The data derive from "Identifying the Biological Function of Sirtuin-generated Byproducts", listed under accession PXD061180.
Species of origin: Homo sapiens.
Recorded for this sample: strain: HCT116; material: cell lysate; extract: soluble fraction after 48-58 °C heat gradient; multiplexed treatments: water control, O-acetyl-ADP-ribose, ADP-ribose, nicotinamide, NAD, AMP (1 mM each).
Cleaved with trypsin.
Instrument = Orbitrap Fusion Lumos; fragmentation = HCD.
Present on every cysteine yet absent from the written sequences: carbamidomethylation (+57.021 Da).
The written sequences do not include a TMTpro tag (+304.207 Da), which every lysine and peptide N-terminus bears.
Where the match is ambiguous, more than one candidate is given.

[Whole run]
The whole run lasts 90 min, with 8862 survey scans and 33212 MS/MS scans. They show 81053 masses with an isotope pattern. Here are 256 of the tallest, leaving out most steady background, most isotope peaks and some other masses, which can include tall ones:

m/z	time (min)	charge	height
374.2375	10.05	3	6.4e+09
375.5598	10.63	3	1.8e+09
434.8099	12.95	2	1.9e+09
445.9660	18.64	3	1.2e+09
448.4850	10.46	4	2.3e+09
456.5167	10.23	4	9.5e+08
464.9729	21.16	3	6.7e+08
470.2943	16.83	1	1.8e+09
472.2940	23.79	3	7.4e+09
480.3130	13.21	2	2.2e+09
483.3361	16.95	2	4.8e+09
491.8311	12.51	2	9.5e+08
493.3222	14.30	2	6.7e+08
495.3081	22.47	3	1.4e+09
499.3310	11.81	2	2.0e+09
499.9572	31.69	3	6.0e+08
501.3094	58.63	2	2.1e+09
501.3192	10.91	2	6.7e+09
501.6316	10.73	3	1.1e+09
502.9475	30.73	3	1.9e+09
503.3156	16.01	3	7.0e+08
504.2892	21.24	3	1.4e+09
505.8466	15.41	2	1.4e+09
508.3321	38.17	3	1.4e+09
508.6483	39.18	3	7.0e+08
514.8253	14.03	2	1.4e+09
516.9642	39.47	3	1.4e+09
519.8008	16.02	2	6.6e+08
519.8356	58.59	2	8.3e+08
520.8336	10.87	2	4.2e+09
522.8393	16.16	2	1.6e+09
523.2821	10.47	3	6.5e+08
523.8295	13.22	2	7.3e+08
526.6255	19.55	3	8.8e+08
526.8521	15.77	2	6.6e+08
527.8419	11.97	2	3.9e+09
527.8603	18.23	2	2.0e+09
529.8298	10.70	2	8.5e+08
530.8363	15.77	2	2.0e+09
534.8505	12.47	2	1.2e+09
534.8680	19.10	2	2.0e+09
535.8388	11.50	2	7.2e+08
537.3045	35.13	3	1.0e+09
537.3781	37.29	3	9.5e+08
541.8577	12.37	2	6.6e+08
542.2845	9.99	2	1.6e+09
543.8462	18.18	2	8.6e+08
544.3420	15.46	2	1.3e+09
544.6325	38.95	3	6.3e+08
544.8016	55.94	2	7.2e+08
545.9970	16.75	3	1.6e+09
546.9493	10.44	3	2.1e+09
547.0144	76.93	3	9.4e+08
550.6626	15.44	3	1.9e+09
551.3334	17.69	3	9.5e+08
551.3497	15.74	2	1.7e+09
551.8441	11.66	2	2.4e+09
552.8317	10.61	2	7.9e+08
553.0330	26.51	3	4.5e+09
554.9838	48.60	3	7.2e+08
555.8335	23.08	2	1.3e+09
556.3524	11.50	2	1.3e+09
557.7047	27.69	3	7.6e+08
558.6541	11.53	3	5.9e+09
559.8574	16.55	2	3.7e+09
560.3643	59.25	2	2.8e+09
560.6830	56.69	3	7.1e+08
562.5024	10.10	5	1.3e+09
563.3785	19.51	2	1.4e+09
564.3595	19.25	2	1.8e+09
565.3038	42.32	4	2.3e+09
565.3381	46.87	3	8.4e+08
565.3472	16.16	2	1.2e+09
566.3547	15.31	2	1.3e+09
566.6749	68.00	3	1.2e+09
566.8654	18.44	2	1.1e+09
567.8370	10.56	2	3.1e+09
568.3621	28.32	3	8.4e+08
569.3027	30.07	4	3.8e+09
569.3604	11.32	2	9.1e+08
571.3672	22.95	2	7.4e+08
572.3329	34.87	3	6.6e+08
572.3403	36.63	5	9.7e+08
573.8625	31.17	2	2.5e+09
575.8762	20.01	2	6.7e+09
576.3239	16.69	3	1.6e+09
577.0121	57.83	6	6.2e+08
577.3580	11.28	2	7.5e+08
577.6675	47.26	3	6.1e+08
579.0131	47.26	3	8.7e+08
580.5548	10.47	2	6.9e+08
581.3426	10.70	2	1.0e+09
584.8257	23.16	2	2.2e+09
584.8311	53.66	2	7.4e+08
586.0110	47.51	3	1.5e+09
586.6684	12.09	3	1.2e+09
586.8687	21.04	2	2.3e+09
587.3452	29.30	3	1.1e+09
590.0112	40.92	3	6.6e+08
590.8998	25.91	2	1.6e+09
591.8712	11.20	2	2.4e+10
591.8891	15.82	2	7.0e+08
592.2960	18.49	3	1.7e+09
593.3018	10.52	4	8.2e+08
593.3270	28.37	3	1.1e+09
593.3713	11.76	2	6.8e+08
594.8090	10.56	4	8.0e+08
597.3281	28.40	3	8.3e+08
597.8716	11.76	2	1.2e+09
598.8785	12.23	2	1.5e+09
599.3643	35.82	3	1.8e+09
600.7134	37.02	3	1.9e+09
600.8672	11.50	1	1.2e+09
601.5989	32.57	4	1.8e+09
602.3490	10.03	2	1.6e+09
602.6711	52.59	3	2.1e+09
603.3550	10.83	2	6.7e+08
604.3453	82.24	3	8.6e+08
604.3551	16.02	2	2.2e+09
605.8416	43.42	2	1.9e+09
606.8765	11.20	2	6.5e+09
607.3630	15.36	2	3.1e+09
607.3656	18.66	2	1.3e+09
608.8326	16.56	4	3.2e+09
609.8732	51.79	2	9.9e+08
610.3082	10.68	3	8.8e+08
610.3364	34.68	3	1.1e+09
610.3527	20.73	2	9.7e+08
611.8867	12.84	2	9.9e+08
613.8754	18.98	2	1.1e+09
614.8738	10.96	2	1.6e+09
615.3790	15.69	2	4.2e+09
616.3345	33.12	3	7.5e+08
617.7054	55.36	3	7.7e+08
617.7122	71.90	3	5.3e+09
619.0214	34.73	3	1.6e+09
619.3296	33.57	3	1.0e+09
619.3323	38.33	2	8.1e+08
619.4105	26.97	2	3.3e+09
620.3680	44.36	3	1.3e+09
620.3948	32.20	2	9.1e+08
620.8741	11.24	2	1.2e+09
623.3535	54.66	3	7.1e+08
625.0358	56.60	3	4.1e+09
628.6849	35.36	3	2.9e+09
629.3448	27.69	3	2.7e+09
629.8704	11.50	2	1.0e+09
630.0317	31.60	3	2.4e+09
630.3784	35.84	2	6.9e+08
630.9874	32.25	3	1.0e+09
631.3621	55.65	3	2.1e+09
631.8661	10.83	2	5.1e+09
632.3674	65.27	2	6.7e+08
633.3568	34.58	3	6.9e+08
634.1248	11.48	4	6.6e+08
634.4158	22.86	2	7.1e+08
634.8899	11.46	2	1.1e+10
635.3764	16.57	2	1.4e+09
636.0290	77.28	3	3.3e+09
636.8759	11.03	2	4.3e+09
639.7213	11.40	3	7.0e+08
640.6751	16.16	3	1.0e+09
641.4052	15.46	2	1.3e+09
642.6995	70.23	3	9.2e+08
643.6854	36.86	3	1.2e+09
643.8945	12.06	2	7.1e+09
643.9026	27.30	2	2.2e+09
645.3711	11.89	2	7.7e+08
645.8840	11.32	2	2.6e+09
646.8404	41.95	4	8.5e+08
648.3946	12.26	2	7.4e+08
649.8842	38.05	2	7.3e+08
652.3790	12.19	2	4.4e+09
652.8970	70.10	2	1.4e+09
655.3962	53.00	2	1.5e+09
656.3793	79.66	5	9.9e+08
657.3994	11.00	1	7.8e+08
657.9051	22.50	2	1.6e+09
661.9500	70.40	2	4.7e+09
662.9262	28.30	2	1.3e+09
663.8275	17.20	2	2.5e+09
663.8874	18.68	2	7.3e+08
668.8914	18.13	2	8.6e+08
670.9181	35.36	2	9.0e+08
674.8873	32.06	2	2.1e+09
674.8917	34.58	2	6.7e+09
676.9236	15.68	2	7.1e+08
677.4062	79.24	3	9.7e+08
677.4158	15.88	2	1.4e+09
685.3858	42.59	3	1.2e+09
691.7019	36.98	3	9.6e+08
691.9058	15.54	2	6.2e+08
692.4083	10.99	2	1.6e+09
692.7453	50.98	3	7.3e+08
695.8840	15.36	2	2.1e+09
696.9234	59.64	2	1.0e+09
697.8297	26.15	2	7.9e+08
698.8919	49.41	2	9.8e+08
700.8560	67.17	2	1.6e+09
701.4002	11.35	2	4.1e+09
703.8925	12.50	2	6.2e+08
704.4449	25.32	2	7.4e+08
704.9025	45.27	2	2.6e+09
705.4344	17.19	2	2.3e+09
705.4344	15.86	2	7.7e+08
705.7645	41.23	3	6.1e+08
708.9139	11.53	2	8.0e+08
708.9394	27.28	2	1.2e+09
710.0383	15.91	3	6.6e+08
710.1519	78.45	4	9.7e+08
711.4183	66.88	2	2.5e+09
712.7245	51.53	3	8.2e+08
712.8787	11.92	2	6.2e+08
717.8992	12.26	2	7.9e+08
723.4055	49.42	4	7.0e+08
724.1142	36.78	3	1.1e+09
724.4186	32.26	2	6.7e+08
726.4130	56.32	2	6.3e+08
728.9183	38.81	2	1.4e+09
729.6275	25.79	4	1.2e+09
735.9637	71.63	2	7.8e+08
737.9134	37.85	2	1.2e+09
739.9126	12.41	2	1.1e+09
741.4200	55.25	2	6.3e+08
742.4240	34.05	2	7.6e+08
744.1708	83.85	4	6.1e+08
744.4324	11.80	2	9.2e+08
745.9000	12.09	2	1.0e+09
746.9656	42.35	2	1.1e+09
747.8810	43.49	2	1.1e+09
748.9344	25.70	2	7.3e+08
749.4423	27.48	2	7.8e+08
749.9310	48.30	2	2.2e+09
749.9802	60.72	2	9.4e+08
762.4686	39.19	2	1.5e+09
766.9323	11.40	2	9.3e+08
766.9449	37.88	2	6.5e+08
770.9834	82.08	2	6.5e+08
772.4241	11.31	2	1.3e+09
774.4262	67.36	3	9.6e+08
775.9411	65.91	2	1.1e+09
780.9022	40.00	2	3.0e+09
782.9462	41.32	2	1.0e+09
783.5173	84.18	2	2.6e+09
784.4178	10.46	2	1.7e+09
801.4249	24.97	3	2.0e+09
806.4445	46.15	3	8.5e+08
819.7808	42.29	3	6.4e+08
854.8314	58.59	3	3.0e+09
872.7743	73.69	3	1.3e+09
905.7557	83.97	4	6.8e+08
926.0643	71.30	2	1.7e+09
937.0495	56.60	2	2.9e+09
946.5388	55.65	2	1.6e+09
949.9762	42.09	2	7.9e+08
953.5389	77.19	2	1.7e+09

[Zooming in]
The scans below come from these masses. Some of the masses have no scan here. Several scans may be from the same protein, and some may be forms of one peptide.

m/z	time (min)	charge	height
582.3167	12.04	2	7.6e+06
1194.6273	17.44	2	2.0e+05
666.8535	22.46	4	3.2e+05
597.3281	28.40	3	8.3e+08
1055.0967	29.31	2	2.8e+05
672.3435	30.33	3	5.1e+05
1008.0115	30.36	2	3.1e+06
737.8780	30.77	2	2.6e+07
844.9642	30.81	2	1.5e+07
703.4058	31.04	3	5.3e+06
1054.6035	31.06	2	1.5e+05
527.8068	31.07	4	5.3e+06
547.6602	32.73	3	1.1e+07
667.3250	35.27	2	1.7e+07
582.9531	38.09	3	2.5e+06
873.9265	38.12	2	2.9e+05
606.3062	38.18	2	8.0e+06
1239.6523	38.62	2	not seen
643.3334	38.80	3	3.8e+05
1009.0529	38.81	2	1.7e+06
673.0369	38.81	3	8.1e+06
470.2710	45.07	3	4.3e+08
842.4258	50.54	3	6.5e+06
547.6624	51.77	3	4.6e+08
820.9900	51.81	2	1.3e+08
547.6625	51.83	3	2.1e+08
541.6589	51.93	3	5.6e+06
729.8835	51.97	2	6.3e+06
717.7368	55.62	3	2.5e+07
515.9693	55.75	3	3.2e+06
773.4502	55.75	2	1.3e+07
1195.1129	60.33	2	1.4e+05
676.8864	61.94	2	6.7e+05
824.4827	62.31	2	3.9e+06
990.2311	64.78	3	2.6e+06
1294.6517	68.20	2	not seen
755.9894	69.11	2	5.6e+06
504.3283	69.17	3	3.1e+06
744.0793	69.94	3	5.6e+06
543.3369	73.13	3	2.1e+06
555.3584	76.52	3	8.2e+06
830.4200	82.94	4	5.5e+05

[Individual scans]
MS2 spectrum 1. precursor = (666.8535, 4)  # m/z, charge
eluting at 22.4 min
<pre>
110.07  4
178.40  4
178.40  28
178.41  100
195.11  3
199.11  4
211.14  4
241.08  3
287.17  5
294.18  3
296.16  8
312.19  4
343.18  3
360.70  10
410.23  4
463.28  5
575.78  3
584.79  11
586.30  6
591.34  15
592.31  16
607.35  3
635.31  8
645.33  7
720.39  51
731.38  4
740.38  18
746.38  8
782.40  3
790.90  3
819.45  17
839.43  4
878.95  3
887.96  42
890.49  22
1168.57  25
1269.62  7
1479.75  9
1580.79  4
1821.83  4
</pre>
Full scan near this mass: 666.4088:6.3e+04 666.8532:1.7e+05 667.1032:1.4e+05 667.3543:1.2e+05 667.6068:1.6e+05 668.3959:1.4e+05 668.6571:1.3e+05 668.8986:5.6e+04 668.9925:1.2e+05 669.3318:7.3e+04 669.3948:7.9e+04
Peak annotations: y6 = 645.33; y7 = 746.38; y11 = 1168.57; y11^2+ = 584.79; y12 = 1269.62; y12^2+ = 635.31; y14 = 1479.75; y14^2+ = 740.38; y15 = 1580.79; y15^2+ = 790.90; y16^2+ = 839.43; y17^2+ = 887.96; y17^3+ = 592.31; b2 = 463.28; b3 = 591.34; b4 = 720.39; b5 = 819.45; b6 = 890.49; y11-18^2+ = 575.78; y14-18^2+ = 731.38; y15-17^2+ = 782.40; y17-18^2+ = 878.95; int. PP = 195.11; int. PT = 199.11; int. PL = 211.14; int. TPL-18 = 294.18; int. PPT = 296.16; int. TPL = 312.19; int. PPTPLT = 607.35; imm H = 110.07
ID: GTQEVAPPTPLTPTSHTANTSPR, probability 0.99
From: Casein kinase I isoform delta (CSNK1D, P48730)

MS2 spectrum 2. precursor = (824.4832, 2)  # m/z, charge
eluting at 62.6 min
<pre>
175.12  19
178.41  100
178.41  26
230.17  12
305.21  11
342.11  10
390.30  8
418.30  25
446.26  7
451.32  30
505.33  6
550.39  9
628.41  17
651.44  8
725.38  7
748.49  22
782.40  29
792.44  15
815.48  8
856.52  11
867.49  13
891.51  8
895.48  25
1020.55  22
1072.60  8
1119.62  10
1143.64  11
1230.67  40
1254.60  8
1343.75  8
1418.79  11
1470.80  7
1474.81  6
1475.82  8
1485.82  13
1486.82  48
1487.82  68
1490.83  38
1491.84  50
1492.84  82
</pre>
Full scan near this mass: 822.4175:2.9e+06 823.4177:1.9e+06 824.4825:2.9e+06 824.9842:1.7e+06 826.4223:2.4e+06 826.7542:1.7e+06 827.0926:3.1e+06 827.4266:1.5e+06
Peak annotations: y1 = 175.12; y5 = 628.41; y7 = 856.52; y9 = 1072.60; y10 = 1143.64; y11 = 1230.67; b1 = 418.30; b2 = 505.33; b5 = 792.44; b6 = 891.51; b7 = 1020.55; b8 = 1119.62; a1 = 390.30; prec-18^2+ = 815.48; tag ion = 305.21
ID: LSASEVEVQLIR, probability 0.99
From: Centrosomal protein of 85 kDa (CEP85, Q6P2H3)

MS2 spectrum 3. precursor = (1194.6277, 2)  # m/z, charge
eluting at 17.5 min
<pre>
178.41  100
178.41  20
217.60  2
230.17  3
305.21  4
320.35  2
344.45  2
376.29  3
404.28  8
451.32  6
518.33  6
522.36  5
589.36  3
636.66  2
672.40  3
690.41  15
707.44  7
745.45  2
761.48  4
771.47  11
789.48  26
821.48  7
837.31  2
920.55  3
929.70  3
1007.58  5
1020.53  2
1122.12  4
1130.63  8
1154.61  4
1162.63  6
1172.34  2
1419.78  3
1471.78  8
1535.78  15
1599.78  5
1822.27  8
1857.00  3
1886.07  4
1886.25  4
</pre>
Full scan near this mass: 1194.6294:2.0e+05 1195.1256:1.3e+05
Peak annotations: y1 = 451.32; y2 = 522.36; y4 = 707.44; y5 = 821.48; y6 = 920.55; y7 = 1007.58; y8 = 1154.61; y12 = 1599.78; b1 = 404.28; b2 = 518.33; b3 = 589.36; b4 = 690.41; b5 = 789.48; y12-64 = 1535.78; b4-18 = 672.40; b5-18 = 771.47; a1 = 376.29; a5 = 761.48; prec-64^2+ = 1162.63; tag ion = 305.21
ID: VNATVPSNM[Oxidation]M[Oxidation]SVNGQAK, probability 0.99
From: Golgi resident protein GCP60 (ACBD3, Q9H3P7)

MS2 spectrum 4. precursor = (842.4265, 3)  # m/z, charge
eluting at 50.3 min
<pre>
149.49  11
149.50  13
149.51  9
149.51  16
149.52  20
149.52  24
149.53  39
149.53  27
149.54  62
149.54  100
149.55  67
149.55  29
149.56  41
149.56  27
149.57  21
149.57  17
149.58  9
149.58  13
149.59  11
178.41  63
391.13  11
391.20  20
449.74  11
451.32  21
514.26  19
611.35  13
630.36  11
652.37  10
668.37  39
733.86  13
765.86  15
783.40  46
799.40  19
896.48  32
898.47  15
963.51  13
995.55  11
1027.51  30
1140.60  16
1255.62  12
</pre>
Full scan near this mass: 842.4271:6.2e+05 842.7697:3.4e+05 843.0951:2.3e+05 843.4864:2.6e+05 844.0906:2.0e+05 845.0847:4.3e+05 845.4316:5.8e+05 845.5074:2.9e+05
Peak annotations: y1 = 451.32; y2 = 611.35; y4 = 783.40; y5 = 896.48; y6 = 995.55; b4 = 799.40; b5 = 898.47; b6 = 1027.51; b7 = 1140.60; b8 = 1255.62; int. DQM[Oxidation] = 391.13
ID: M[Dioxidation]VTMVEIDQM[Oxidation]VIDGCK, probability 0.65; or MVTM[Dioxidation]VEIDQM[Oxidation]VIDGCK, probability 0.25
From: Spermine synthase (SMS, P52788)

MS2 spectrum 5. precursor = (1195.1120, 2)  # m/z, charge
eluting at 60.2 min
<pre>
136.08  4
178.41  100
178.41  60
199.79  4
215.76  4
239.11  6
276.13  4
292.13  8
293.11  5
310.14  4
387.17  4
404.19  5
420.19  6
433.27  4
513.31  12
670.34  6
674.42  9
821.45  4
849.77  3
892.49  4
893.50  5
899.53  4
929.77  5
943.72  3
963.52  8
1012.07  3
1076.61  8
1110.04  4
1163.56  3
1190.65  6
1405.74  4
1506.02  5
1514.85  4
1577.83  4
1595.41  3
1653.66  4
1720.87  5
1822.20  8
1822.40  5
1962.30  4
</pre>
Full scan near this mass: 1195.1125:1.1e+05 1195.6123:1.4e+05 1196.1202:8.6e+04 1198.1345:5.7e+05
Peak annotations: y2 = 310.14; b1 = 433.27; b3 = 674.42; b4 = 821.45; b5 = 892.49; b6 = 963.52; b7 = 1076.61; b8 = 1190.65; b10 = 1405.74; b12 = 1577.83; y2-18 = 292.13; y2-17 = 293.11; y3-18 = 420.19; b6-64 = 899.53; imm Y = 136.08
ID: QQIM[Oxidation]AALNSQTAVQFQQY, probability 0.99
From: Golgi resident protein GCP60 (ACBD3, Q9H3P7)

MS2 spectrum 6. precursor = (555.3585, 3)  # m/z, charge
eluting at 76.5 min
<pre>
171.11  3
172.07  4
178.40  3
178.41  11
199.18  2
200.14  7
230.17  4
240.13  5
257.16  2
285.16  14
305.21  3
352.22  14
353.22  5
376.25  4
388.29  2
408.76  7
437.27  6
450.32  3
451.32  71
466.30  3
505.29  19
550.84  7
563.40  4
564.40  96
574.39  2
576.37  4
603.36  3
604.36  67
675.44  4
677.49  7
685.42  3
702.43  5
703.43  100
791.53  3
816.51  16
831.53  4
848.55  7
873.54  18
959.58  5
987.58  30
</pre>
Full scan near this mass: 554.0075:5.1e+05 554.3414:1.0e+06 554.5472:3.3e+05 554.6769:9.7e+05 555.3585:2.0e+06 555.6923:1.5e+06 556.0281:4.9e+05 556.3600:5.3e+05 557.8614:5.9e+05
Peak annotations: y1 = 451.32; y2 = 564.40; y3 = 677.49; y4 = 791.53; y5 = 848.55; b1 = 376.25; b2 = 505.29; b3 = 604.36; b4 = 703.43; b5 = 816.51; b6 = 873.54; b7 = 987.58; y5-17 = 831.53; b4-18 = 685.42; a3 = 576.37; a4 = 675.44; a7 = 959.58; int. LG = 171.11; int. GN = 172.07; int. LGN = 285.16; tag ion = 305.21
ID: AEVVLGNIIK, probability 0.99
From: Voltage-gated potassium channel subunit beta-2 (KCNAB2, Q13303)

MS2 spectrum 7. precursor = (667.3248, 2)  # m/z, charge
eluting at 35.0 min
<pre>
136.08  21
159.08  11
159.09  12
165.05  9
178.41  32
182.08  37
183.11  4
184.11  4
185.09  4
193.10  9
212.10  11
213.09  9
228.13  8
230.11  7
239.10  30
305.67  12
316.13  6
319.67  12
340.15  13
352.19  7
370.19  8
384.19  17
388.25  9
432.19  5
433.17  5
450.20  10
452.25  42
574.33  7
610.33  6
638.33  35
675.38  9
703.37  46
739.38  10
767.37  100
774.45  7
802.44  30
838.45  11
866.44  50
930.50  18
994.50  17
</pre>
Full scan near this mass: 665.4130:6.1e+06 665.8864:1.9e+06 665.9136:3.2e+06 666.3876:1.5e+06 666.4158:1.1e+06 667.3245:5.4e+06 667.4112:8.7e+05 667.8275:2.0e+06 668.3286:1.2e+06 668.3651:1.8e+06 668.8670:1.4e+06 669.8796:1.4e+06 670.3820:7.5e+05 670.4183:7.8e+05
Peak annotations: y1 = 182.08; y2 = 239.10; y3 = 340.15; b1 = 452.25; b2 = 638.33; b3 = 767.37; b4 = 866.44; b5 = 994.50; y4-18 = 450.20; b2-64 = 574.33; b3-64 = 703.37; b4-64 = 802.44; b5-64 = 930.50; a2 = 610.33; a3 = 739.38; a4 = 838.45; int. TG = 159.08; int. QT-18 = 212.10; int. VQ = 228.13; int. QT = 230.11; int. WE = 316.13; imm Y = 136.08; imm W = 159.09
ID: M[Oxidation]WEVQTGY, probability 0.99
From: Platelet-activating factor acetylhydrolase IB subunit beta (PAFAH1B1, P43034)

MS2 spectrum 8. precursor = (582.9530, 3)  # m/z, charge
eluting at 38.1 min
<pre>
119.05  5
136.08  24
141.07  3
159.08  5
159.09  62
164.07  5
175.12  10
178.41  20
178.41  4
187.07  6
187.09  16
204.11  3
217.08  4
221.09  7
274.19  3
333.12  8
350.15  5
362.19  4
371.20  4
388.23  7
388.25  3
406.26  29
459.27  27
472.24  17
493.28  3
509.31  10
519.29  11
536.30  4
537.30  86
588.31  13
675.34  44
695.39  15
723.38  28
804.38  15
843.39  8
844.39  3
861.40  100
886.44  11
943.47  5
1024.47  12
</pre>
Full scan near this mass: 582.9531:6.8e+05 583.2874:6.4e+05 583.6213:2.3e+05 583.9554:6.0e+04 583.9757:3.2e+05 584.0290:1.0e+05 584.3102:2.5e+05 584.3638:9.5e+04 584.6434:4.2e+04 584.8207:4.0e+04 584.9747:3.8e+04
Peak annotations: y1 = 175.12; y2 = 274.19; y3 = 388.23; y4 = 459.27; y5 = 588.31; y6 = 675.34; y7 = 804.38; y8 = 861.40; b1 = 406.26; b2 = 537.30; b4 = 886.44; b5 = 943.47; y3-17 = 371.20; y8-18 = 843.39; y8-17 = 844.39; b2-18 = 519.29; a2 = 509.31; int. GE-28 = 159.08; int. GE = 187.07; int. ES = 217.08; int. W[Oxidation]F = 350.15; imm W = 159.09
ID: TMW[Oxidation]FGESEANVR, probability 0.98
From: Transitional endoplasmic reticulum ATPase (VCP, P55072)

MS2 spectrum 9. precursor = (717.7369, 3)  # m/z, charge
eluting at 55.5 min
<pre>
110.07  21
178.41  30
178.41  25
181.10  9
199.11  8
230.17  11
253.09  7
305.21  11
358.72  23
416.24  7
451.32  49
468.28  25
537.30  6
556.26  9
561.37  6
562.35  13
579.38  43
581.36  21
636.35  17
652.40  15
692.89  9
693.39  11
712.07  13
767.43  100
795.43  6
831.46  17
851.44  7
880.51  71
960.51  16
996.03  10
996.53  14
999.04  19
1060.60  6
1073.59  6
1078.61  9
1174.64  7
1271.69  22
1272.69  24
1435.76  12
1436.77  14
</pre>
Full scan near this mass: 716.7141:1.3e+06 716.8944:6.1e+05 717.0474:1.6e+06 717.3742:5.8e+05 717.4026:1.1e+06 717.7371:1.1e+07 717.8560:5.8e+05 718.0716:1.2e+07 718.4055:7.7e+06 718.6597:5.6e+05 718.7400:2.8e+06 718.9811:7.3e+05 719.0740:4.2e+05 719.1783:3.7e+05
Peak annotations: y1 = 451.32; y2 = 579.38; y3^2+ = 358.72; y4 = 831.46; y4^2+ = 416.24; y5 = 960.51; y6 = 1073.59; y6^2+ = 537.30; y7 = 1174.64; y8 = 1271.69; y8^2+ = 636.35; y9^2+ = 692.89; b1 = 468.28; b2 = 581.36; b3 = 652.40; b4 = 767.43; b5 = 880.51; b7 = 1078.61; b10 = 1435.76; y2-18 = 561.37; y2-17 = 562.35; b7-18 = 1060.60; prec-17^3+ = 712.07; int. PT-18 = 181.10; int. PT = 199.11; int. DH = 253.09; int. PTLED = 556.26; imm H = 110.07; tag ion = 305.21; y9^2+ isotope = 693.39; y8 isotope = 1272.69; b10 isotope = 1436.77
ID: YLADLPTLEDHQK, probability 0.99
From: Centrosomal protein of 85 kDa (CEP85, Q6P2H3)

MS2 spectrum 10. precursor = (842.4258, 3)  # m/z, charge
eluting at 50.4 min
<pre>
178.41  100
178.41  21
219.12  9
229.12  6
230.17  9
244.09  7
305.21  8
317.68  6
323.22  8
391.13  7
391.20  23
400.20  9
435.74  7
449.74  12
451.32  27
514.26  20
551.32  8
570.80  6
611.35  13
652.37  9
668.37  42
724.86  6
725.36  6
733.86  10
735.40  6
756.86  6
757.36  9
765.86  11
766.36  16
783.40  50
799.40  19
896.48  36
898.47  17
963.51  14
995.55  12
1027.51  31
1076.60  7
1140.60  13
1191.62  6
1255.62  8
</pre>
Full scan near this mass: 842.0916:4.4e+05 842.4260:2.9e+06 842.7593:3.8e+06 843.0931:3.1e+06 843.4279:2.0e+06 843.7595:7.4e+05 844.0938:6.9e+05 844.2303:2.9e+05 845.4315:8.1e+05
Peak annotations: y1 = 451.32; y2 = 611.35; y4 = 783.40; y5 = 896.48; y6 = 995.55; b4 = 799.40; b5 = 898.47; b6 = 1027.51; b7 = 1140.60; b8 = 1255.62; int. VE = 229.12; int. DQ = 244.09; int. DQM[Oxidation] = 391.13; tag ion = 305.21
ID: M[Dioxidation]VTMVEIDQM[Oxidation]VIDGCK, probability 0.60; or MVTM[Dioxidation]VEIDQM[Oxidation]VIDGCK, probability 0.25
From: Spermine synthase (SMS, P52788)

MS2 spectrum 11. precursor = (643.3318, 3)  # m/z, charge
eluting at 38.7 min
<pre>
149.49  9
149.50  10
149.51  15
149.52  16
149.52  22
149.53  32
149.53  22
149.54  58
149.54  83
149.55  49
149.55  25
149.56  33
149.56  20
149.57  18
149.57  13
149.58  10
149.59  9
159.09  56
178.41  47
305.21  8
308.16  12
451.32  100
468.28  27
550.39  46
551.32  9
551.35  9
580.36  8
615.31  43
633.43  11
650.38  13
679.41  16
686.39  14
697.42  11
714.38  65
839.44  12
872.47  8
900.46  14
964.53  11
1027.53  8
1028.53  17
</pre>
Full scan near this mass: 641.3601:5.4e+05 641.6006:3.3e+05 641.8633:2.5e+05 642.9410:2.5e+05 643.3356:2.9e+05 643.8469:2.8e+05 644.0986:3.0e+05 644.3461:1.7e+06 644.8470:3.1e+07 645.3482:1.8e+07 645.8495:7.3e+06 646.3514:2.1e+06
Peak annotations: y1 = 451.32; y2 = 550.39; y3 = 697.42; y6 = 1028.53; b1 = 468.28; b2 = 615.31; b3 = 714.38; b4 = 900.46; y3-64 = 633.43; y3-18 = 679.41; y6-64 = 964.53; b2-64 = 551.32; b3-64 = 650.38; a3 = 686.39; a4 = 872.47; imm W = 159.09; tag ion = 305.21
ID: YM[Oxidation]VWSDEM[Oxidation]VK, probability 0.99
From: GDP-fucose protein O-fucosyltransferase 1 (POFUT1, Q9H488)

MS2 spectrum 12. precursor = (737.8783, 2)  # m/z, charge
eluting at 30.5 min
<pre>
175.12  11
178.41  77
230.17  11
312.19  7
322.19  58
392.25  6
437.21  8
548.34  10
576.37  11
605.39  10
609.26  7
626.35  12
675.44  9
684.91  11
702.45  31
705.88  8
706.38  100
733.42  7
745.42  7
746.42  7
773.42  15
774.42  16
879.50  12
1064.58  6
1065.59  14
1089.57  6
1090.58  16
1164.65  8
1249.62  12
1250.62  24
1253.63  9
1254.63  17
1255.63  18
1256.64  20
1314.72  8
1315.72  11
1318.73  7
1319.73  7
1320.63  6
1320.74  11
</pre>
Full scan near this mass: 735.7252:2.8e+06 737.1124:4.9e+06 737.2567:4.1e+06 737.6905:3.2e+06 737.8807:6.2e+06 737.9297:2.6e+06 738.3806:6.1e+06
Peak annotations: y1 = 175.12; y2 = 322.19; y3 = 437.21; b1 = 392.25; b3 = 576.37; b4 = 675.44; b8-64 = 1089.57; prec-64^2+ = 705.88
ID: SLAVTM[Oxidation]DDFR, probability 0.99
From: Transitional endoplasmic reticulum ATPase (VCP, P55072)

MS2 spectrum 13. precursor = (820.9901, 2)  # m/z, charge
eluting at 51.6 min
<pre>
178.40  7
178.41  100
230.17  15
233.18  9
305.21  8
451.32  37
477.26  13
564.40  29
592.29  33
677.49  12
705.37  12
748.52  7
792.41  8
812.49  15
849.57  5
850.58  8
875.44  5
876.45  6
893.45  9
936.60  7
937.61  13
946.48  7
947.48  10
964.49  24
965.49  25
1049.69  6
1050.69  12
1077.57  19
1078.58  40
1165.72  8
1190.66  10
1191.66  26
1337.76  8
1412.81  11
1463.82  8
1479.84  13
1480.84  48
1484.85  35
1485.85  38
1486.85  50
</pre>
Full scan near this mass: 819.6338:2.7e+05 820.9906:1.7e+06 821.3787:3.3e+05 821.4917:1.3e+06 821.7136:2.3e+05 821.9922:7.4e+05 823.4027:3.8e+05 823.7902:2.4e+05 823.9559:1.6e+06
Peak annotations: y1 = 451.32; y2 = 564.40; y3 = 677.49; y4 = 748.52; y5 = 849.57; y6 = 936.60; y7 = 1049.69; b2 = 477.26; b3 = 592.29; b4 = 705.37; b5 = 792.41; b6 = 893.45; b7 = 964.49; b8 = 1077.57; b9 = 1190.66; b6-18 = 875.44; b7-18 = 946.48; tag ion = 305.21; b7 isotope = 965.49
ID: GDDLSTAILK, probability 0.99
From: Transitional endoplasmic reticulum ATPase (VCP, P55072)

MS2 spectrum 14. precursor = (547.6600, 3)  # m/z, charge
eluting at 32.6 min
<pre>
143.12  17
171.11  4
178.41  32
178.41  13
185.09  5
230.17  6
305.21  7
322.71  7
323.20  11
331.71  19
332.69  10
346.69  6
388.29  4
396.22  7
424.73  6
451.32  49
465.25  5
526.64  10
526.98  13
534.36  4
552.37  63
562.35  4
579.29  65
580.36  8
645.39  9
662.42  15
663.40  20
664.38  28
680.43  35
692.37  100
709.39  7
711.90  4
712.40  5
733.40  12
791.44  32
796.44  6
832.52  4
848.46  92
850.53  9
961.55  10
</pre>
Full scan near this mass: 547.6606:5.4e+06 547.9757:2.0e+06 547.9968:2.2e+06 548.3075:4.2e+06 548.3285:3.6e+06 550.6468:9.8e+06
Peak annotations: y1 = 451.32; y2 = 552.37; y3 = 680.43; y5 = 850.53; b1 = 465.25; b3 = 579.29; b4 = 692.37; b5 = 791.44; b6 = 848.46; b7 = 961.55; y2-18 = 534.36; y3-18 = 662.42; y3-17 = 663.40; y3-18^2+ = 331.71; y5-18 = 832.52; a4 = 664.38; int. GI-28 = 143.12; int. GI = 171.11; tag ion = 305.21
ID: CGGIVGIQTK, probability 0.99
From: Gasdermin-E (GSDME, O60443)

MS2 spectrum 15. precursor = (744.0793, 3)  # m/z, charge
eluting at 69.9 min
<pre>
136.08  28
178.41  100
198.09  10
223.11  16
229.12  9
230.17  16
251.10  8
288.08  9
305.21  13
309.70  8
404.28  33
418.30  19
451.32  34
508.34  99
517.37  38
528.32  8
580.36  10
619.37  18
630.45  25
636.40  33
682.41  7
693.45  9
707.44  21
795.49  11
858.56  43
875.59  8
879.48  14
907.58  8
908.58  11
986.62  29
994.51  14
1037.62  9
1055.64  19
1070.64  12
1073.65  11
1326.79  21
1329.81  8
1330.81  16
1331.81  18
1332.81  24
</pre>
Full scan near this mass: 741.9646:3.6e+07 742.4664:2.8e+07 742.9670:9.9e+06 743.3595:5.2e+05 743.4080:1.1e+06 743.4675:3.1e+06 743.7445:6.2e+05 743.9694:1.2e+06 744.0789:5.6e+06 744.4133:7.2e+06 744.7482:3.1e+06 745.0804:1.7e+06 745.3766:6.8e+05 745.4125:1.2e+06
Peak annotations: y1 = 451.32; y2 = 508.34; y3 = 636.40; y4 = 707.44; y6 = 879.48; y7 = 994.51; b1 = 404.28; b2 = 517.37; b3 = 630.45; b5 = 858.56; b6 = 986.62; b7 = 1073.65; y3-17 = 619.37; b7-18 = 1055.64; int. SY-28 = 223.11; int. LD = 229.12; int. SY = 251.10; int. DGD = 288.08; imm Y = 136.08; tag ion = 305.21
ID: VLLDLQSYDGDAQGK, probability 0.99
From: Spermine synthase (SMS, P52788)

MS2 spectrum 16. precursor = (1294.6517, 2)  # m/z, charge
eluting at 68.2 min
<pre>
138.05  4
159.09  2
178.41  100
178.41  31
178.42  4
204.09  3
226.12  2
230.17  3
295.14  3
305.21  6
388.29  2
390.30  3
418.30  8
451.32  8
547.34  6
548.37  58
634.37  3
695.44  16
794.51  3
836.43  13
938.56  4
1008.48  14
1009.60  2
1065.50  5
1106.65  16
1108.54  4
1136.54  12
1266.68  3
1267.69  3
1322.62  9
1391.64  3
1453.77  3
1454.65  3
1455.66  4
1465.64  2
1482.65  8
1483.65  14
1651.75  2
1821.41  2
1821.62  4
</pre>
Peak annotations: y1 = 451.32; y2 = 548.37; y3 = 695.44; y4 = 794.51; y6 = 938.56; y7 = 1009.60; y8 = 1106.65; y9 = 1266.68; b1 = 418.30; b2 = 547.34; b3 = 634.37; b5 = 836.43; b7 = 1008.48; b8 = 1065.50; b9 = 1136.54; b10 = 1322.62; b11 = 1482.65; a1 = 390.30; a9 = 1108.54; a11 = 1454.65; int. PAG = 226.12; imm W = 159.09; tag ion = 305.21; y9 isotope = 1267.69; a11 isotope = 1455.66; b11 isotope = 1483.65
ID: LESSDGDGAWCPAGSVFPK, probability 0.99
From: Epithelial discoidin domain-containing receptor 1 (DDR1, Q08345)

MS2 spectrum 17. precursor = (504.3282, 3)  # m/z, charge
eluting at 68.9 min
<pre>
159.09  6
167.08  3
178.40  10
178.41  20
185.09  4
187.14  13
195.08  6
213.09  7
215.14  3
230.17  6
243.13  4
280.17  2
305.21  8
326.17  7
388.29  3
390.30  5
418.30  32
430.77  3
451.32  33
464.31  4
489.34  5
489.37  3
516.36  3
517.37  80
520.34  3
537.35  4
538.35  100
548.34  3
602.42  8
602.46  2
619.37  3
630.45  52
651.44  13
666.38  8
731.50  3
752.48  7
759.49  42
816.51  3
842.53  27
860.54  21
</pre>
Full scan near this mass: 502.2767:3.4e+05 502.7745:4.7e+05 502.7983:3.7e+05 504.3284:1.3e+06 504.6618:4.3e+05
Peak annotations: y1 = 451.32; y2 = 538.35; y3 = 651.44; y4 = 752.48; b1 = 418.30; b2 = 517.37; b3 = 630.45; b4 = 759.49; b5 = 860.54; y2-18 = 520.34; b5-18 = 842.53; a1 = 390.30; a2 = 489.37; a3 = 602.46; a4 = 731.50; int. TL-28 = 187.14; int. TL = 215.14; int. LE = 243.13; tag ion = 305.21
ID: LVLETLSK, probability 0.99
From: AT-rich interactive domain-containing protein 1A (ARID1A, O14497)

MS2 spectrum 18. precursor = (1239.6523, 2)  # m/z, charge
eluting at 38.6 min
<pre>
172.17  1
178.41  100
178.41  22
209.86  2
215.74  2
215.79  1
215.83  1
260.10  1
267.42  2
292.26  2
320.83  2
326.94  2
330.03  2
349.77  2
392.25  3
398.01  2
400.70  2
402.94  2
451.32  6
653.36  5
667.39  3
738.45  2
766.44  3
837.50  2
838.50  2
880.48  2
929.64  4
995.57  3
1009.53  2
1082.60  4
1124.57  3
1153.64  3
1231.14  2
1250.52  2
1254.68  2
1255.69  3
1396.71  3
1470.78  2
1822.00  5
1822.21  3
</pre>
Peak annotations: y1 = 451.32; y3 = 667.39; y5 = 837.50; y7 = 995.57; y8 = 1082.60; y9 = 1153.64; y10 = 1254.68; b1 = 392.25; b3 = 653.36; b4 = 766.44; b5 = 880.48; b6 = 1009.53; b10 = 1396.71; a4 = 738.45; prec-17^2+ = 1231.14; y10 isotope = 1255.69
ID: SFNINENTTASGTGLSEK, probability 0.99
From: mRNA cap guanine-N(7) methyltransferase (RNMT, O43148)

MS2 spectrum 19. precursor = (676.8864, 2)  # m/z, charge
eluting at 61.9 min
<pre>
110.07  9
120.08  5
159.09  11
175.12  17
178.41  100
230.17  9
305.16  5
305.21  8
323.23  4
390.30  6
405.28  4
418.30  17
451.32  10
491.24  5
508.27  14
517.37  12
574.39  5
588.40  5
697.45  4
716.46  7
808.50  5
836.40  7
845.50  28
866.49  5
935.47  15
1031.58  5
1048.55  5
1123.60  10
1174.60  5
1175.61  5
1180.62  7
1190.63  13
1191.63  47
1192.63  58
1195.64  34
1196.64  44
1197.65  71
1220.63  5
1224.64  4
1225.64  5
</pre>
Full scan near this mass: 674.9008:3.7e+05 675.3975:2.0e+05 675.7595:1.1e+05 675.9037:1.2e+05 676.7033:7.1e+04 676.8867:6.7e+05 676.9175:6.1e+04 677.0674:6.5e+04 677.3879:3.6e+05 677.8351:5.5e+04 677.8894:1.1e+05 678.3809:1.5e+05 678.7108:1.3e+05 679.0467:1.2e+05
Peak annotations: y1 = 175.12; y3 = 508.27; y6 = 836.40; y7 = 935.47; b1 = 418.30; b2 = 517.37; b3 = 588.40; b4 = 716.46; b5 = 845.50; b6 = 1031.58; y2-17 = 305.16; y3-17 = 491.24; a1 = 390.30; imm F = 120.08; imm W = 159.09; tag ion = 305.21
ID: LVAQEWFR, probability 0.99
From: KN motif and ankyrin repeat domain-containing protein 3 (KANK3, Q6NY19)

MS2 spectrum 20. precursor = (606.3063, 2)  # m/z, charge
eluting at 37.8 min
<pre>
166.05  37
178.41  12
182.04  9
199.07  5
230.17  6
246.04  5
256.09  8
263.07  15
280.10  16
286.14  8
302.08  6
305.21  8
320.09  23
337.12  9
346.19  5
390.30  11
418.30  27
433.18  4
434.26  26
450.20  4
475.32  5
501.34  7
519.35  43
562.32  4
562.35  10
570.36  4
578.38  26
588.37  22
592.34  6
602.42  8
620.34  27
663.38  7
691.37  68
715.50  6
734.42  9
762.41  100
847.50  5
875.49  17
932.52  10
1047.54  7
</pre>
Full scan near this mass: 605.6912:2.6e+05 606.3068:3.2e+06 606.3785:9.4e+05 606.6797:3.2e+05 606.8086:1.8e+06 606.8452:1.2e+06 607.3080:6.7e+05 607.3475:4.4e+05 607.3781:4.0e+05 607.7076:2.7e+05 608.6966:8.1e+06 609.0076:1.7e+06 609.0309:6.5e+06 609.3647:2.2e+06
Peak annotations: y1 = 166.05; y2 = 280.10; y3 = 337.12; y4 = 450.20; b1 = 434.26; b2 = 620.34; b3 = 691.37; b4 = 762.41; b5 = 875.49; b6 = 932.52; y2-17 = 263.07; y3-17 = 320.09; y4-17 = 433.18; a2 = 592.34; a3 = 663.38; a4 = 734.42; a5 = 847.50; tag ion = 305.21
ID: EWAALGNM[Oxidation], probability 0.99
From: Golgi resident protein GCP60 (ACBD3, Q9H3P7)

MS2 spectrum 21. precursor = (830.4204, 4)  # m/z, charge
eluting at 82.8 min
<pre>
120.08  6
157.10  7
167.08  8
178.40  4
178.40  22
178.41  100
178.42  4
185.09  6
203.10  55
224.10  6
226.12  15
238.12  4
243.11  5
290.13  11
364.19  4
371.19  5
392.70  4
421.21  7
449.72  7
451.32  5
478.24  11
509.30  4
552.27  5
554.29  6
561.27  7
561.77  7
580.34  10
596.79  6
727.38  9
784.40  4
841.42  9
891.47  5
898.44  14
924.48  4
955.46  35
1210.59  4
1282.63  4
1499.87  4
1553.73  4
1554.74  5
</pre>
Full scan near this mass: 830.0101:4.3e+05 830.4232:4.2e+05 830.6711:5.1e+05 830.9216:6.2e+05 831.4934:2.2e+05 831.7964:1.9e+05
Peak annotations: y2 = 203.10; y3 = 290.13; b2 = 509.30; b3 = 580.34; b4 = 727.38; b5 = 784.40; b6 = 841.42; b7 = 898.44; b8 = 955.46; b11 = 1210.59; b16 = 1553.73; y2-18 = 185.09; b8-64 = 891.47; int. AGGG = 243.11; int. PTAT = 371.19; int. PTLNQ = 554.29; imm F = 120.08; b16 isotope = 1554.74
ID: FGAM[Oxidation]GGGGPSAAGGGTPQPTATPTLNQLLTSPS, probability 0.90
From: AT-rich interactive domain-containing protein 1A (ARID1A, O14497)

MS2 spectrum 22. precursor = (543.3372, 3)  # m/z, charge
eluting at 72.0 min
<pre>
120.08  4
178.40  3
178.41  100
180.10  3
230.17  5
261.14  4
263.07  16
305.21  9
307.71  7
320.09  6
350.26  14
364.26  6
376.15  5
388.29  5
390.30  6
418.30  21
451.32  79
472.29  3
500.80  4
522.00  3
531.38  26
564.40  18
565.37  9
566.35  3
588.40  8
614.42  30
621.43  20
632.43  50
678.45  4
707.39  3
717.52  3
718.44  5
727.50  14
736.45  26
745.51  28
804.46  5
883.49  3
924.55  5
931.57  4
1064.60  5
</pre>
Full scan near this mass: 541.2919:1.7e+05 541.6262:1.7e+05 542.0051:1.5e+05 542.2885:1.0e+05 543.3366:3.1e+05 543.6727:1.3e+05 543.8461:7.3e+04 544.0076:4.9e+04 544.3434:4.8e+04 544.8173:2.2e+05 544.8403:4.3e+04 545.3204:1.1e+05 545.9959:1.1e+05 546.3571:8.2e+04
Peak annotations: y1 = 451.32; y2 = 564.40; y3 = 621.43; y4 = 736.45; y5 = 883.49; b1 = 418.30; b2 = 531.38; b3 = 632.43; b4 = 745.51; b7 = 1064.60; y4-18 = 718.44; b3-18 = 614.42; b4-18 = 727.50; a1 = 390.30; a4 = 717.52; prec-64^3+ = 522.00; int. M[Oxidation]D = 263.07; int. M[Oxidation]DG = 320.09; int. LM[Oxidation]D = 376.15; tag ion = 305.21
ID: LLTLM[Oxidation]DGLK, probability 0.99
From: Transitional endoplasmic reticulum ATPase (VCP, P55072)

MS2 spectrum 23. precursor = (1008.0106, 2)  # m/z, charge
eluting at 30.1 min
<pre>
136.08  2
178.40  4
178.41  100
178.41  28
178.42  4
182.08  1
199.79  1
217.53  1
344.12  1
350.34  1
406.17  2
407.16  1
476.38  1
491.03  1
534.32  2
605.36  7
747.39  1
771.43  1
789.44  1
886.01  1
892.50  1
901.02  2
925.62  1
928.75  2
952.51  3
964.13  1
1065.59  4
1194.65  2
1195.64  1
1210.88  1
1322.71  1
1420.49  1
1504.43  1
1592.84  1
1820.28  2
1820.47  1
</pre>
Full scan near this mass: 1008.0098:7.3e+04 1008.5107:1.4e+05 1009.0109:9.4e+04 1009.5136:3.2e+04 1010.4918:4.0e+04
Peak annotations: y1 = 182.08; b2 = 534.32; b3 = 605.36; b5 = 789.44; b6 = 952.51; b7 = 1065.59; y3-18 = 406.17; y3-17 = 407.16; b5-18 = 771.43; imm Y = 136.08
ID: TQAPSYLQQNGVQNY, probability 0.90
From: Cullin-5 (CUL5, Q93034)

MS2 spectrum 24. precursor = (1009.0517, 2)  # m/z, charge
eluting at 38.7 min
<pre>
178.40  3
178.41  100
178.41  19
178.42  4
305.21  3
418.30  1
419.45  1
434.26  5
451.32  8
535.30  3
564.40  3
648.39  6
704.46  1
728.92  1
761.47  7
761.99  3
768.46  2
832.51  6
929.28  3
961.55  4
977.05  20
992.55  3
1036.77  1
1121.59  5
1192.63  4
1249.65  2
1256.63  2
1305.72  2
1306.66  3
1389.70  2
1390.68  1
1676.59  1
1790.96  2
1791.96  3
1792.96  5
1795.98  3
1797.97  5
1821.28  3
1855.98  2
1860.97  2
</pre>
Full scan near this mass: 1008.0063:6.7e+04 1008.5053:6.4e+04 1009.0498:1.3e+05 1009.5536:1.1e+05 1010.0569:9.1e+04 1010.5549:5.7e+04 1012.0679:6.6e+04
Peak annotations: y1 = 451.32; y2 = 564.40; y4 = 768.46; y8 = 1256.63; b1 = 434.26; b2 = 535.30; b3 = 648.39; b4 = 761.47; b5 = 832.51; b6 = 961.55; b7 = 1121.59; b8 = 1249.65; b9 = 1306.66; y4-64 = 704.46; y6-64 = 992.55; y8-64 = 1192.63; y9-64 = 1305.72; b10-64 = 1389.70; prec-64^2+ = 977.05; tag ion = 305.21
ID: ETILAECQGM[Oxidation]IK, probability 0.99
From: Cullin-5 (CUL5, Q93034)

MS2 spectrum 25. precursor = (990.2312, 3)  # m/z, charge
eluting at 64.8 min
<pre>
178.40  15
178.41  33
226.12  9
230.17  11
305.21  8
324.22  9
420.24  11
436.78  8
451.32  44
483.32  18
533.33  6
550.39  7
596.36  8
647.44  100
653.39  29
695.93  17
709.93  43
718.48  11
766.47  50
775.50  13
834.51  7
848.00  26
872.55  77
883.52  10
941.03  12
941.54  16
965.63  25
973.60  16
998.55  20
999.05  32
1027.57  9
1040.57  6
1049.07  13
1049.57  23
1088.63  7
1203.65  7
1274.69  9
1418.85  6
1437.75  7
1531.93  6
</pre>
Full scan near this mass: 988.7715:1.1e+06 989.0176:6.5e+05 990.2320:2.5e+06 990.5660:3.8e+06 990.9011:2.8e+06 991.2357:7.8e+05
Peak annotations: y1 = 451.32; y2 = 550.39; y3 = 647.44; y3^2+ = 324.22; y4 = 718.48; y5 = 775.50; y6 = 872.55; y6^2+ = 436.78; y7 = 973.60; y8 = 1088.63; y9 = 1203.65; y10 = 1274.69; y11 = 1437.75; b1 = 420.24; b2 = 533.33; b3 = 965.63; b3^2+ = 483.32; b5^2+ = 596.36; b6^2+ = 653.39; b7 = 1418.85; b7^2+ = 709.93; b8 = 1531.93; b8^2+ = 766.47; b9^2+ = 848.00; b10^2+ = 883.52; b11^2+ = 941.03; b12^2+ = 998.55; b13^2+ = 1049.07; b13-17^2+ = 1040.57; int. PGA = 226.12; tag ion = 305.21; b11^2+ isotope = 941.54; b12^2+ isotope = 999.05; b13^2+ isotope = 1049.57
ID: DLKPENILYADDTPGAPVK, probability 0.99
From: Ribosomal protein S6 kinase alpha-4 (RPS6KA4, O75676)

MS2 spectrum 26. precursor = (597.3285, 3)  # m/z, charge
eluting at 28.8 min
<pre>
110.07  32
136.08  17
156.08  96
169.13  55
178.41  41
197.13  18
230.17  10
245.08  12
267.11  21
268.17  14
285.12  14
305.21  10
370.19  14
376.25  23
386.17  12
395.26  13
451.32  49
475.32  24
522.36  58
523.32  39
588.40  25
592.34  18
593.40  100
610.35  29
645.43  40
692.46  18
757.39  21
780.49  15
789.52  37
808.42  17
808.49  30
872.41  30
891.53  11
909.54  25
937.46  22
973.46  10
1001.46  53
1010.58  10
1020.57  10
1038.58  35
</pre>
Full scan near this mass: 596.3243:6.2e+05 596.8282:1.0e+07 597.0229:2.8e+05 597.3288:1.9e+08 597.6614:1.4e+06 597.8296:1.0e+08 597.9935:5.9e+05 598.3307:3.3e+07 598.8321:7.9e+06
Peak annotations: y1 = 451.32; y2 = 522.36; y3 = 593.40; y4 = 692.46; y5 = 789.52; y5^2+ = 395.26; b1 = 376.25; b2 = 523.32; b3 = 610.35; b4 = 757.39; b5 = 872.41; b6 = 1001.46; b3-18 = 592.34; b5-64 = 808.42; b6-64 = 937.46; a6 = 973.46; int. PV-28 = 169.13; int. PV = 197.13; int. DE = 245.08; int. PVA = 268.17; tag ion = 305.21
ID: AFSM[Oxidation]DEPVAAK, probability 0.99
From: G-protein coupled receptor family C group 5 member C (GPRC5C, Q9NQ84)

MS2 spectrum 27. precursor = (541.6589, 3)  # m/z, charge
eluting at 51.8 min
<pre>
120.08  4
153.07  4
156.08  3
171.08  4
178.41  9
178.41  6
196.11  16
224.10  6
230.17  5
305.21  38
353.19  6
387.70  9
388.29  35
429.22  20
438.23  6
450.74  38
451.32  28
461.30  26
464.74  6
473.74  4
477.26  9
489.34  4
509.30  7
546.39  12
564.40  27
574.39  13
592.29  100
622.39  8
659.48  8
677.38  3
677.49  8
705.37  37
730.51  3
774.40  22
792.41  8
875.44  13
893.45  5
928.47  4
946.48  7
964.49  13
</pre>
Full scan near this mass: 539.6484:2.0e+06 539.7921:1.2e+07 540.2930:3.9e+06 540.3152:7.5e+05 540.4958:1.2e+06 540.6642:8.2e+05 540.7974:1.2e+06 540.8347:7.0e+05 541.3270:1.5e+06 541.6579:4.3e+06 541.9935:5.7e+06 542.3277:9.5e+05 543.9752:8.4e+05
Peak annotations: no ion series assigned
ID: unassigned

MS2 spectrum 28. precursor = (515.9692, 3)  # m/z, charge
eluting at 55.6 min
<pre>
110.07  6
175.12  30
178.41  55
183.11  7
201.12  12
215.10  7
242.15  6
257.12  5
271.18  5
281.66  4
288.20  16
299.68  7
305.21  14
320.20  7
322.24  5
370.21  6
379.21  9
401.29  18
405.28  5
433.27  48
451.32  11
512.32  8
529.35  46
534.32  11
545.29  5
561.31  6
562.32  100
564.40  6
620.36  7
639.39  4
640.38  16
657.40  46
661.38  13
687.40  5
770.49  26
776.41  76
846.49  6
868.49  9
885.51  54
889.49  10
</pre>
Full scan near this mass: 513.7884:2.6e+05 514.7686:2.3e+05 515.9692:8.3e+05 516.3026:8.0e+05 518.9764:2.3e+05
Peak annotations: y1 = 175.12; y2 = 288.20; y3 = 401.29; y4 = 529.35; y5 = 657.40; y6 = 770.49; y7 = 885.51; b1 = 433.27; b2 = 562.32; b3 = 661.38; b4 = 776.41; b5 = 889.49; y2-17 = 271.18; y4-17 = 512.32; y5-17 = 640.38; y7-17 = 868.49; b2-17 = 545.29; a1 = 405.28; a2 = 534.32; int. VD = 215.10; int. LQ = 242.15; int. QQ = 257.12; int. LQQ = 370.21; tag ion = 305.21
ID: QEVDLQQLIR, probability 0.99
From: Gasdermin-E (GSDME, O60443)

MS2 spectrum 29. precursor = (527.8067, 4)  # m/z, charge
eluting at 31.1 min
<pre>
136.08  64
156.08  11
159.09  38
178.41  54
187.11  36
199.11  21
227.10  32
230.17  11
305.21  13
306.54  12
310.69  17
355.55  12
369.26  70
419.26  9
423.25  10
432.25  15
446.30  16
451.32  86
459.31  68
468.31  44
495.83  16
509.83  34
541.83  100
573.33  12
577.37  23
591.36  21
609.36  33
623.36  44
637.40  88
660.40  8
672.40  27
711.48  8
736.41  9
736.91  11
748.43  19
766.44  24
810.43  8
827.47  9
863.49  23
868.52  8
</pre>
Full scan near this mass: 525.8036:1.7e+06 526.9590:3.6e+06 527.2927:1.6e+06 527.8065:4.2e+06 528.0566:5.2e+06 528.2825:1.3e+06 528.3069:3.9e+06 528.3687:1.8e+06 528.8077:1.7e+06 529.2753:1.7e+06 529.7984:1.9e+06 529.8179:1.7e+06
Peak annotations: y1 = 451.32; y2 = 637.40; y3 = 766.44; y4 = 863.49; y4^2+ = 432.25; b1^2+ = 369.26; b3^2+ = 468.31; b4^2+ = 541.83; b5^2+ = 623.36; b7^2+ = 736.41; y2-17^2+ = 310.69; y3-18 = 748.43; y4-18^2+ = 423.25; b3-18^2+ = 459.31; int. PT = 199.11; int. PE = 227.10; imm Y = 136.08; imm W = 159.09; tag ion = 305.21; b7^2+ isotope = 736.91
ID: KPTM[Oxidation]YPEWK, probability 0.99
From: Protein kinase C delta type (PRKCD, Q05655)

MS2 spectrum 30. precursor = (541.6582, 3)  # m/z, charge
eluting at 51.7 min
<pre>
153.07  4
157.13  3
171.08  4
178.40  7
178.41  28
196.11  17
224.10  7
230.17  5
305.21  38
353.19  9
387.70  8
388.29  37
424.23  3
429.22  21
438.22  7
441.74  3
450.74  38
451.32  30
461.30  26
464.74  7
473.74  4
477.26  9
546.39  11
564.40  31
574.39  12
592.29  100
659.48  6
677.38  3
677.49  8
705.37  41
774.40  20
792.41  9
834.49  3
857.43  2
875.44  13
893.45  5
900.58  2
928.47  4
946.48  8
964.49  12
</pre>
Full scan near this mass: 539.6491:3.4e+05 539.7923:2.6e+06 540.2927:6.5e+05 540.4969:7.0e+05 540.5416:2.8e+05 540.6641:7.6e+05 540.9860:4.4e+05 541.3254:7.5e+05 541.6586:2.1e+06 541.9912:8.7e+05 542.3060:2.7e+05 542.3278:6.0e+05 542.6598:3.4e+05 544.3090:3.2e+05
Peak annotations: no ion series assigned
ID: unknown

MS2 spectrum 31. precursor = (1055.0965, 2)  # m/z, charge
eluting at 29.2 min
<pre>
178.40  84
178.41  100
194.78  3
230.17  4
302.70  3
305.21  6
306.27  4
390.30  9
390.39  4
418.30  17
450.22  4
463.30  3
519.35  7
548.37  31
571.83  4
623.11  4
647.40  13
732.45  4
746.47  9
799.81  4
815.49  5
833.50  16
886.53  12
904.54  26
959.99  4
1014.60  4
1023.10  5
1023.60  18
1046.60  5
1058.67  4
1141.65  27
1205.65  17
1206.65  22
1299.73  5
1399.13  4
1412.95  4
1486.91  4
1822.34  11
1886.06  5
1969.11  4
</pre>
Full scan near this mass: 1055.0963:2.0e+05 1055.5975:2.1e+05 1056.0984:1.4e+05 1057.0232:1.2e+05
Peak annotations: y2 = 548.37; y9 = 1205.65; b1 = 418.30; b2 = 519.35; b3 = 647.40; b4 = 746.47; b5 = 833.50; b6 = 904.54; y9-64 = 1141.65; y11-64 = 1299.73; b5-18 = 815.49; b6-18 = 886.53; a1 = 390.30; prec-64^2+ = 1023.10; tag ion = 305.21; y9 isotope = 1206.65
ID: ITQVSAPPAGSM[Oxidation]TPK, probability 0.99
From: PTB domain-containing engulfment adapter protein 1 (GULP1, Q9UBP9)

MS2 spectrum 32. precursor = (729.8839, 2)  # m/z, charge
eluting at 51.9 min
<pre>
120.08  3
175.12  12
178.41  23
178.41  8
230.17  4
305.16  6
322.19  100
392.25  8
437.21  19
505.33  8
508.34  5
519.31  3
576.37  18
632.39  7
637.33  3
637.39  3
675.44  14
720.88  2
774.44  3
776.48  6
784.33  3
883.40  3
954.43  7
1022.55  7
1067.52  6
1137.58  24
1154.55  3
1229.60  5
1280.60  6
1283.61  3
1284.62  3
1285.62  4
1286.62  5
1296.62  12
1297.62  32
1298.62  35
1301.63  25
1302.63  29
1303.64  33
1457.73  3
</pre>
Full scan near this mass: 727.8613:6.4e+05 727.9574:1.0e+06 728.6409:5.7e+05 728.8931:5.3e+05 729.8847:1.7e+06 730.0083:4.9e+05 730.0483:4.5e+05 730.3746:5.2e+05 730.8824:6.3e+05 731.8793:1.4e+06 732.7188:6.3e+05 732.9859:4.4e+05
Relative to scan 12, the neutral mass is about 15.99 Da lighter. Recurring here: that scan's b1, b3, b4, y1, y2 and y3.
Peak annotations: y1 = 175.12; y2 = 322.19; y3 = 437.21; y6 = 784.33; y7 = 883.40; y8 = 954.43; y9 = 1067.52; b1 = 392.25; b2 = 505.33; b3 = 576.37; b4 = 675.44; b5 = 776.48; b7 = 1022.55; b8 = 1137.58; y2-17 = 305.16; prec-18^2+ = 720.88; imm F = 120.08
ID: SLAVTMDDFR, probability 0.99
From: Transitional endoplasmic reticulum ATPase (VCP, P55072)

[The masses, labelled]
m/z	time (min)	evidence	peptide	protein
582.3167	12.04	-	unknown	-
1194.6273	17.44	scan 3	VNATVPSNM[Oxidation]M[Oxidation]SVNGQAK	ACBD3
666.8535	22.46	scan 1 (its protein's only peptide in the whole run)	GTQEVAPPTPLTPTSHTANTSPR	CSNK1D (rests on one peptide)
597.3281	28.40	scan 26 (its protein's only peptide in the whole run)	AFSM[Oxidation]DEPVAAK	GPRC5C (rests on one peptide)
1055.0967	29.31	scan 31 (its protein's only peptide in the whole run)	ITQVSAPPAGSM[Oxidation]TPK	GULP1 (rests on one peptide)
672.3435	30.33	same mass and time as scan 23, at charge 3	TQAPSYLQQNGVQNY	CUL5
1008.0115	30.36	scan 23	TQAPSYLQQNGVQNY	CUL5
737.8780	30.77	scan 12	SLAVTM[Oxidation]DDFR	VCP
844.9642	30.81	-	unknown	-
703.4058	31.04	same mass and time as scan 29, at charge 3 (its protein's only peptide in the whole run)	KPTM[Oxidation]YPEWK	PRKCD (rests on one peptide)
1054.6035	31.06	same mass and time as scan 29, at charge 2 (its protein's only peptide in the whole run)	KPTM[Oxidation]YPEWK	PRKCD (rests on one peptide)
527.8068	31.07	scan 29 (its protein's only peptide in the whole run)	KPTM[Oxidation]YPEWK	PRKCD (rests on one peptide)
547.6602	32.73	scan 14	CGGIVGIQTK	GSDME
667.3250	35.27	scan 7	M[Oxidation]WEVQTGY	PAFAH1B1
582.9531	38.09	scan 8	TMW[Oxidation]FGESEANVR	VCP
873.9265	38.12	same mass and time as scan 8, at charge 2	TMW[Oxidation]FGESEANVR	VCP
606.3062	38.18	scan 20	EWAALGNM[Oxidation]	ACBD3
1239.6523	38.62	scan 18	SFNINENTTASGTGLSEK	RNMT
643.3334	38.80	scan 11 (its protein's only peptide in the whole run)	YM[Oxidation]VWSDEM[Oxidation]VK	POFUT1 (rests on one peptide)
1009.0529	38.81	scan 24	ETILAECQGM[Oxidation]IK	CUL5
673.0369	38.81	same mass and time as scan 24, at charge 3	ETILAECQGM[Oxidation]IK	CUL5
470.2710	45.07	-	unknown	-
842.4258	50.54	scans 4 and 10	M[Dioxidation]VTMVEIDQM[Oxidation]VIDGCK (site uncertain)	SMS
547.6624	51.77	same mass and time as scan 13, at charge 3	GDDLSTAILK	VCP
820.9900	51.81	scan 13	GDDLSTAILK	VCP
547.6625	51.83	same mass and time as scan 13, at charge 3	GDDLSTAILK	VCP
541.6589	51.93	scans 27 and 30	unknown	-
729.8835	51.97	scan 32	SLAVTMDDFR	VCP
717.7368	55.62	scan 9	YLADLPTLEDHQK	CEP85
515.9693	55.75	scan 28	QEVDLQQLIR	GSDME
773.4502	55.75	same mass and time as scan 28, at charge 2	QEVDLQQLIR	GSDME
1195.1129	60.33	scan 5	QQIM[Oxidation]AALNSQTAVQFQQY	ACBD3
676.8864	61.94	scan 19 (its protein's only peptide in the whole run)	LVAQEWFR	KANK3 (rests on one peptide)
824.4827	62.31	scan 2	LSASEVEVQLIR	CEP85
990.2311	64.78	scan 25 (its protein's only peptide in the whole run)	DLKPENILYADDTPGAPVK	RPS6KA4 (rests on one peptide)
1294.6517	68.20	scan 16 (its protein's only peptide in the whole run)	LESSDGDGAWCPAGSVFPK	DDR1 (rests on one peptide)
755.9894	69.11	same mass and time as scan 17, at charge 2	LVLETLSK	ARID1A
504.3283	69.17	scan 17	LVLETLSK	ARID1A
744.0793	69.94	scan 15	VLLDLQSYDGDAQGK	SMS
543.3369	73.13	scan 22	LLTLM[Oxidation]DGLK	VCP
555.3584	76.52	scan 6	AEVVLGNIIK	KCNAB2
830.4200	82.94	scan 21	FGAM[Oxidation]GGGGPSAAGGGTPQPTATPTLNQLLTSPS	ARID1A

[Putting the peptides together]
- Scans 2 and 9: 2 peptides of Centrosomal protein of 85 kDa (CEP85, Q6P2H3). These scans cover residues 416-427 and 482-494 of its 762 residues.
- Scans 3, 5 and 20: 3 peptides of Golgi resident protein GCP60 (ACBD3, Q9H3P7). These scans cover residues 145-152, 244-261 and 323-339 of its 528 residues.
- Scans 4, 10 and 15: 2 peptides of Spermine synthase (SMS, P52788). These scans cover residues 69-83 and 215-230 of its 366 residues.
- Scans 8, 12, 13, 22 and 32: 4 peptides of Transitional endoplasmic reticulum ATPase (VCP, P55072). These scans cover residues 9-18, 328-336, 444-453 and 549-560 of its 806 residues.
- Scans 14 and 28: 2 peptides of Gasdermin-E (GSDME, O60443). These scans cover residues 121-130 and 180-189 of its 496 residues.
- Scans 17 and 21: 2 peptides of AT-rich interactive domain-containing protein 1A (ARID1A, O14497). These scans cover residues 271-303 and 2117-2124 of its 2285 residues.
- Scans 23 and 24: 2 peptides of Cullin-5 (CUL5, Q93034). These scans cover residues 216-230 and 275-286 of its 780 residues.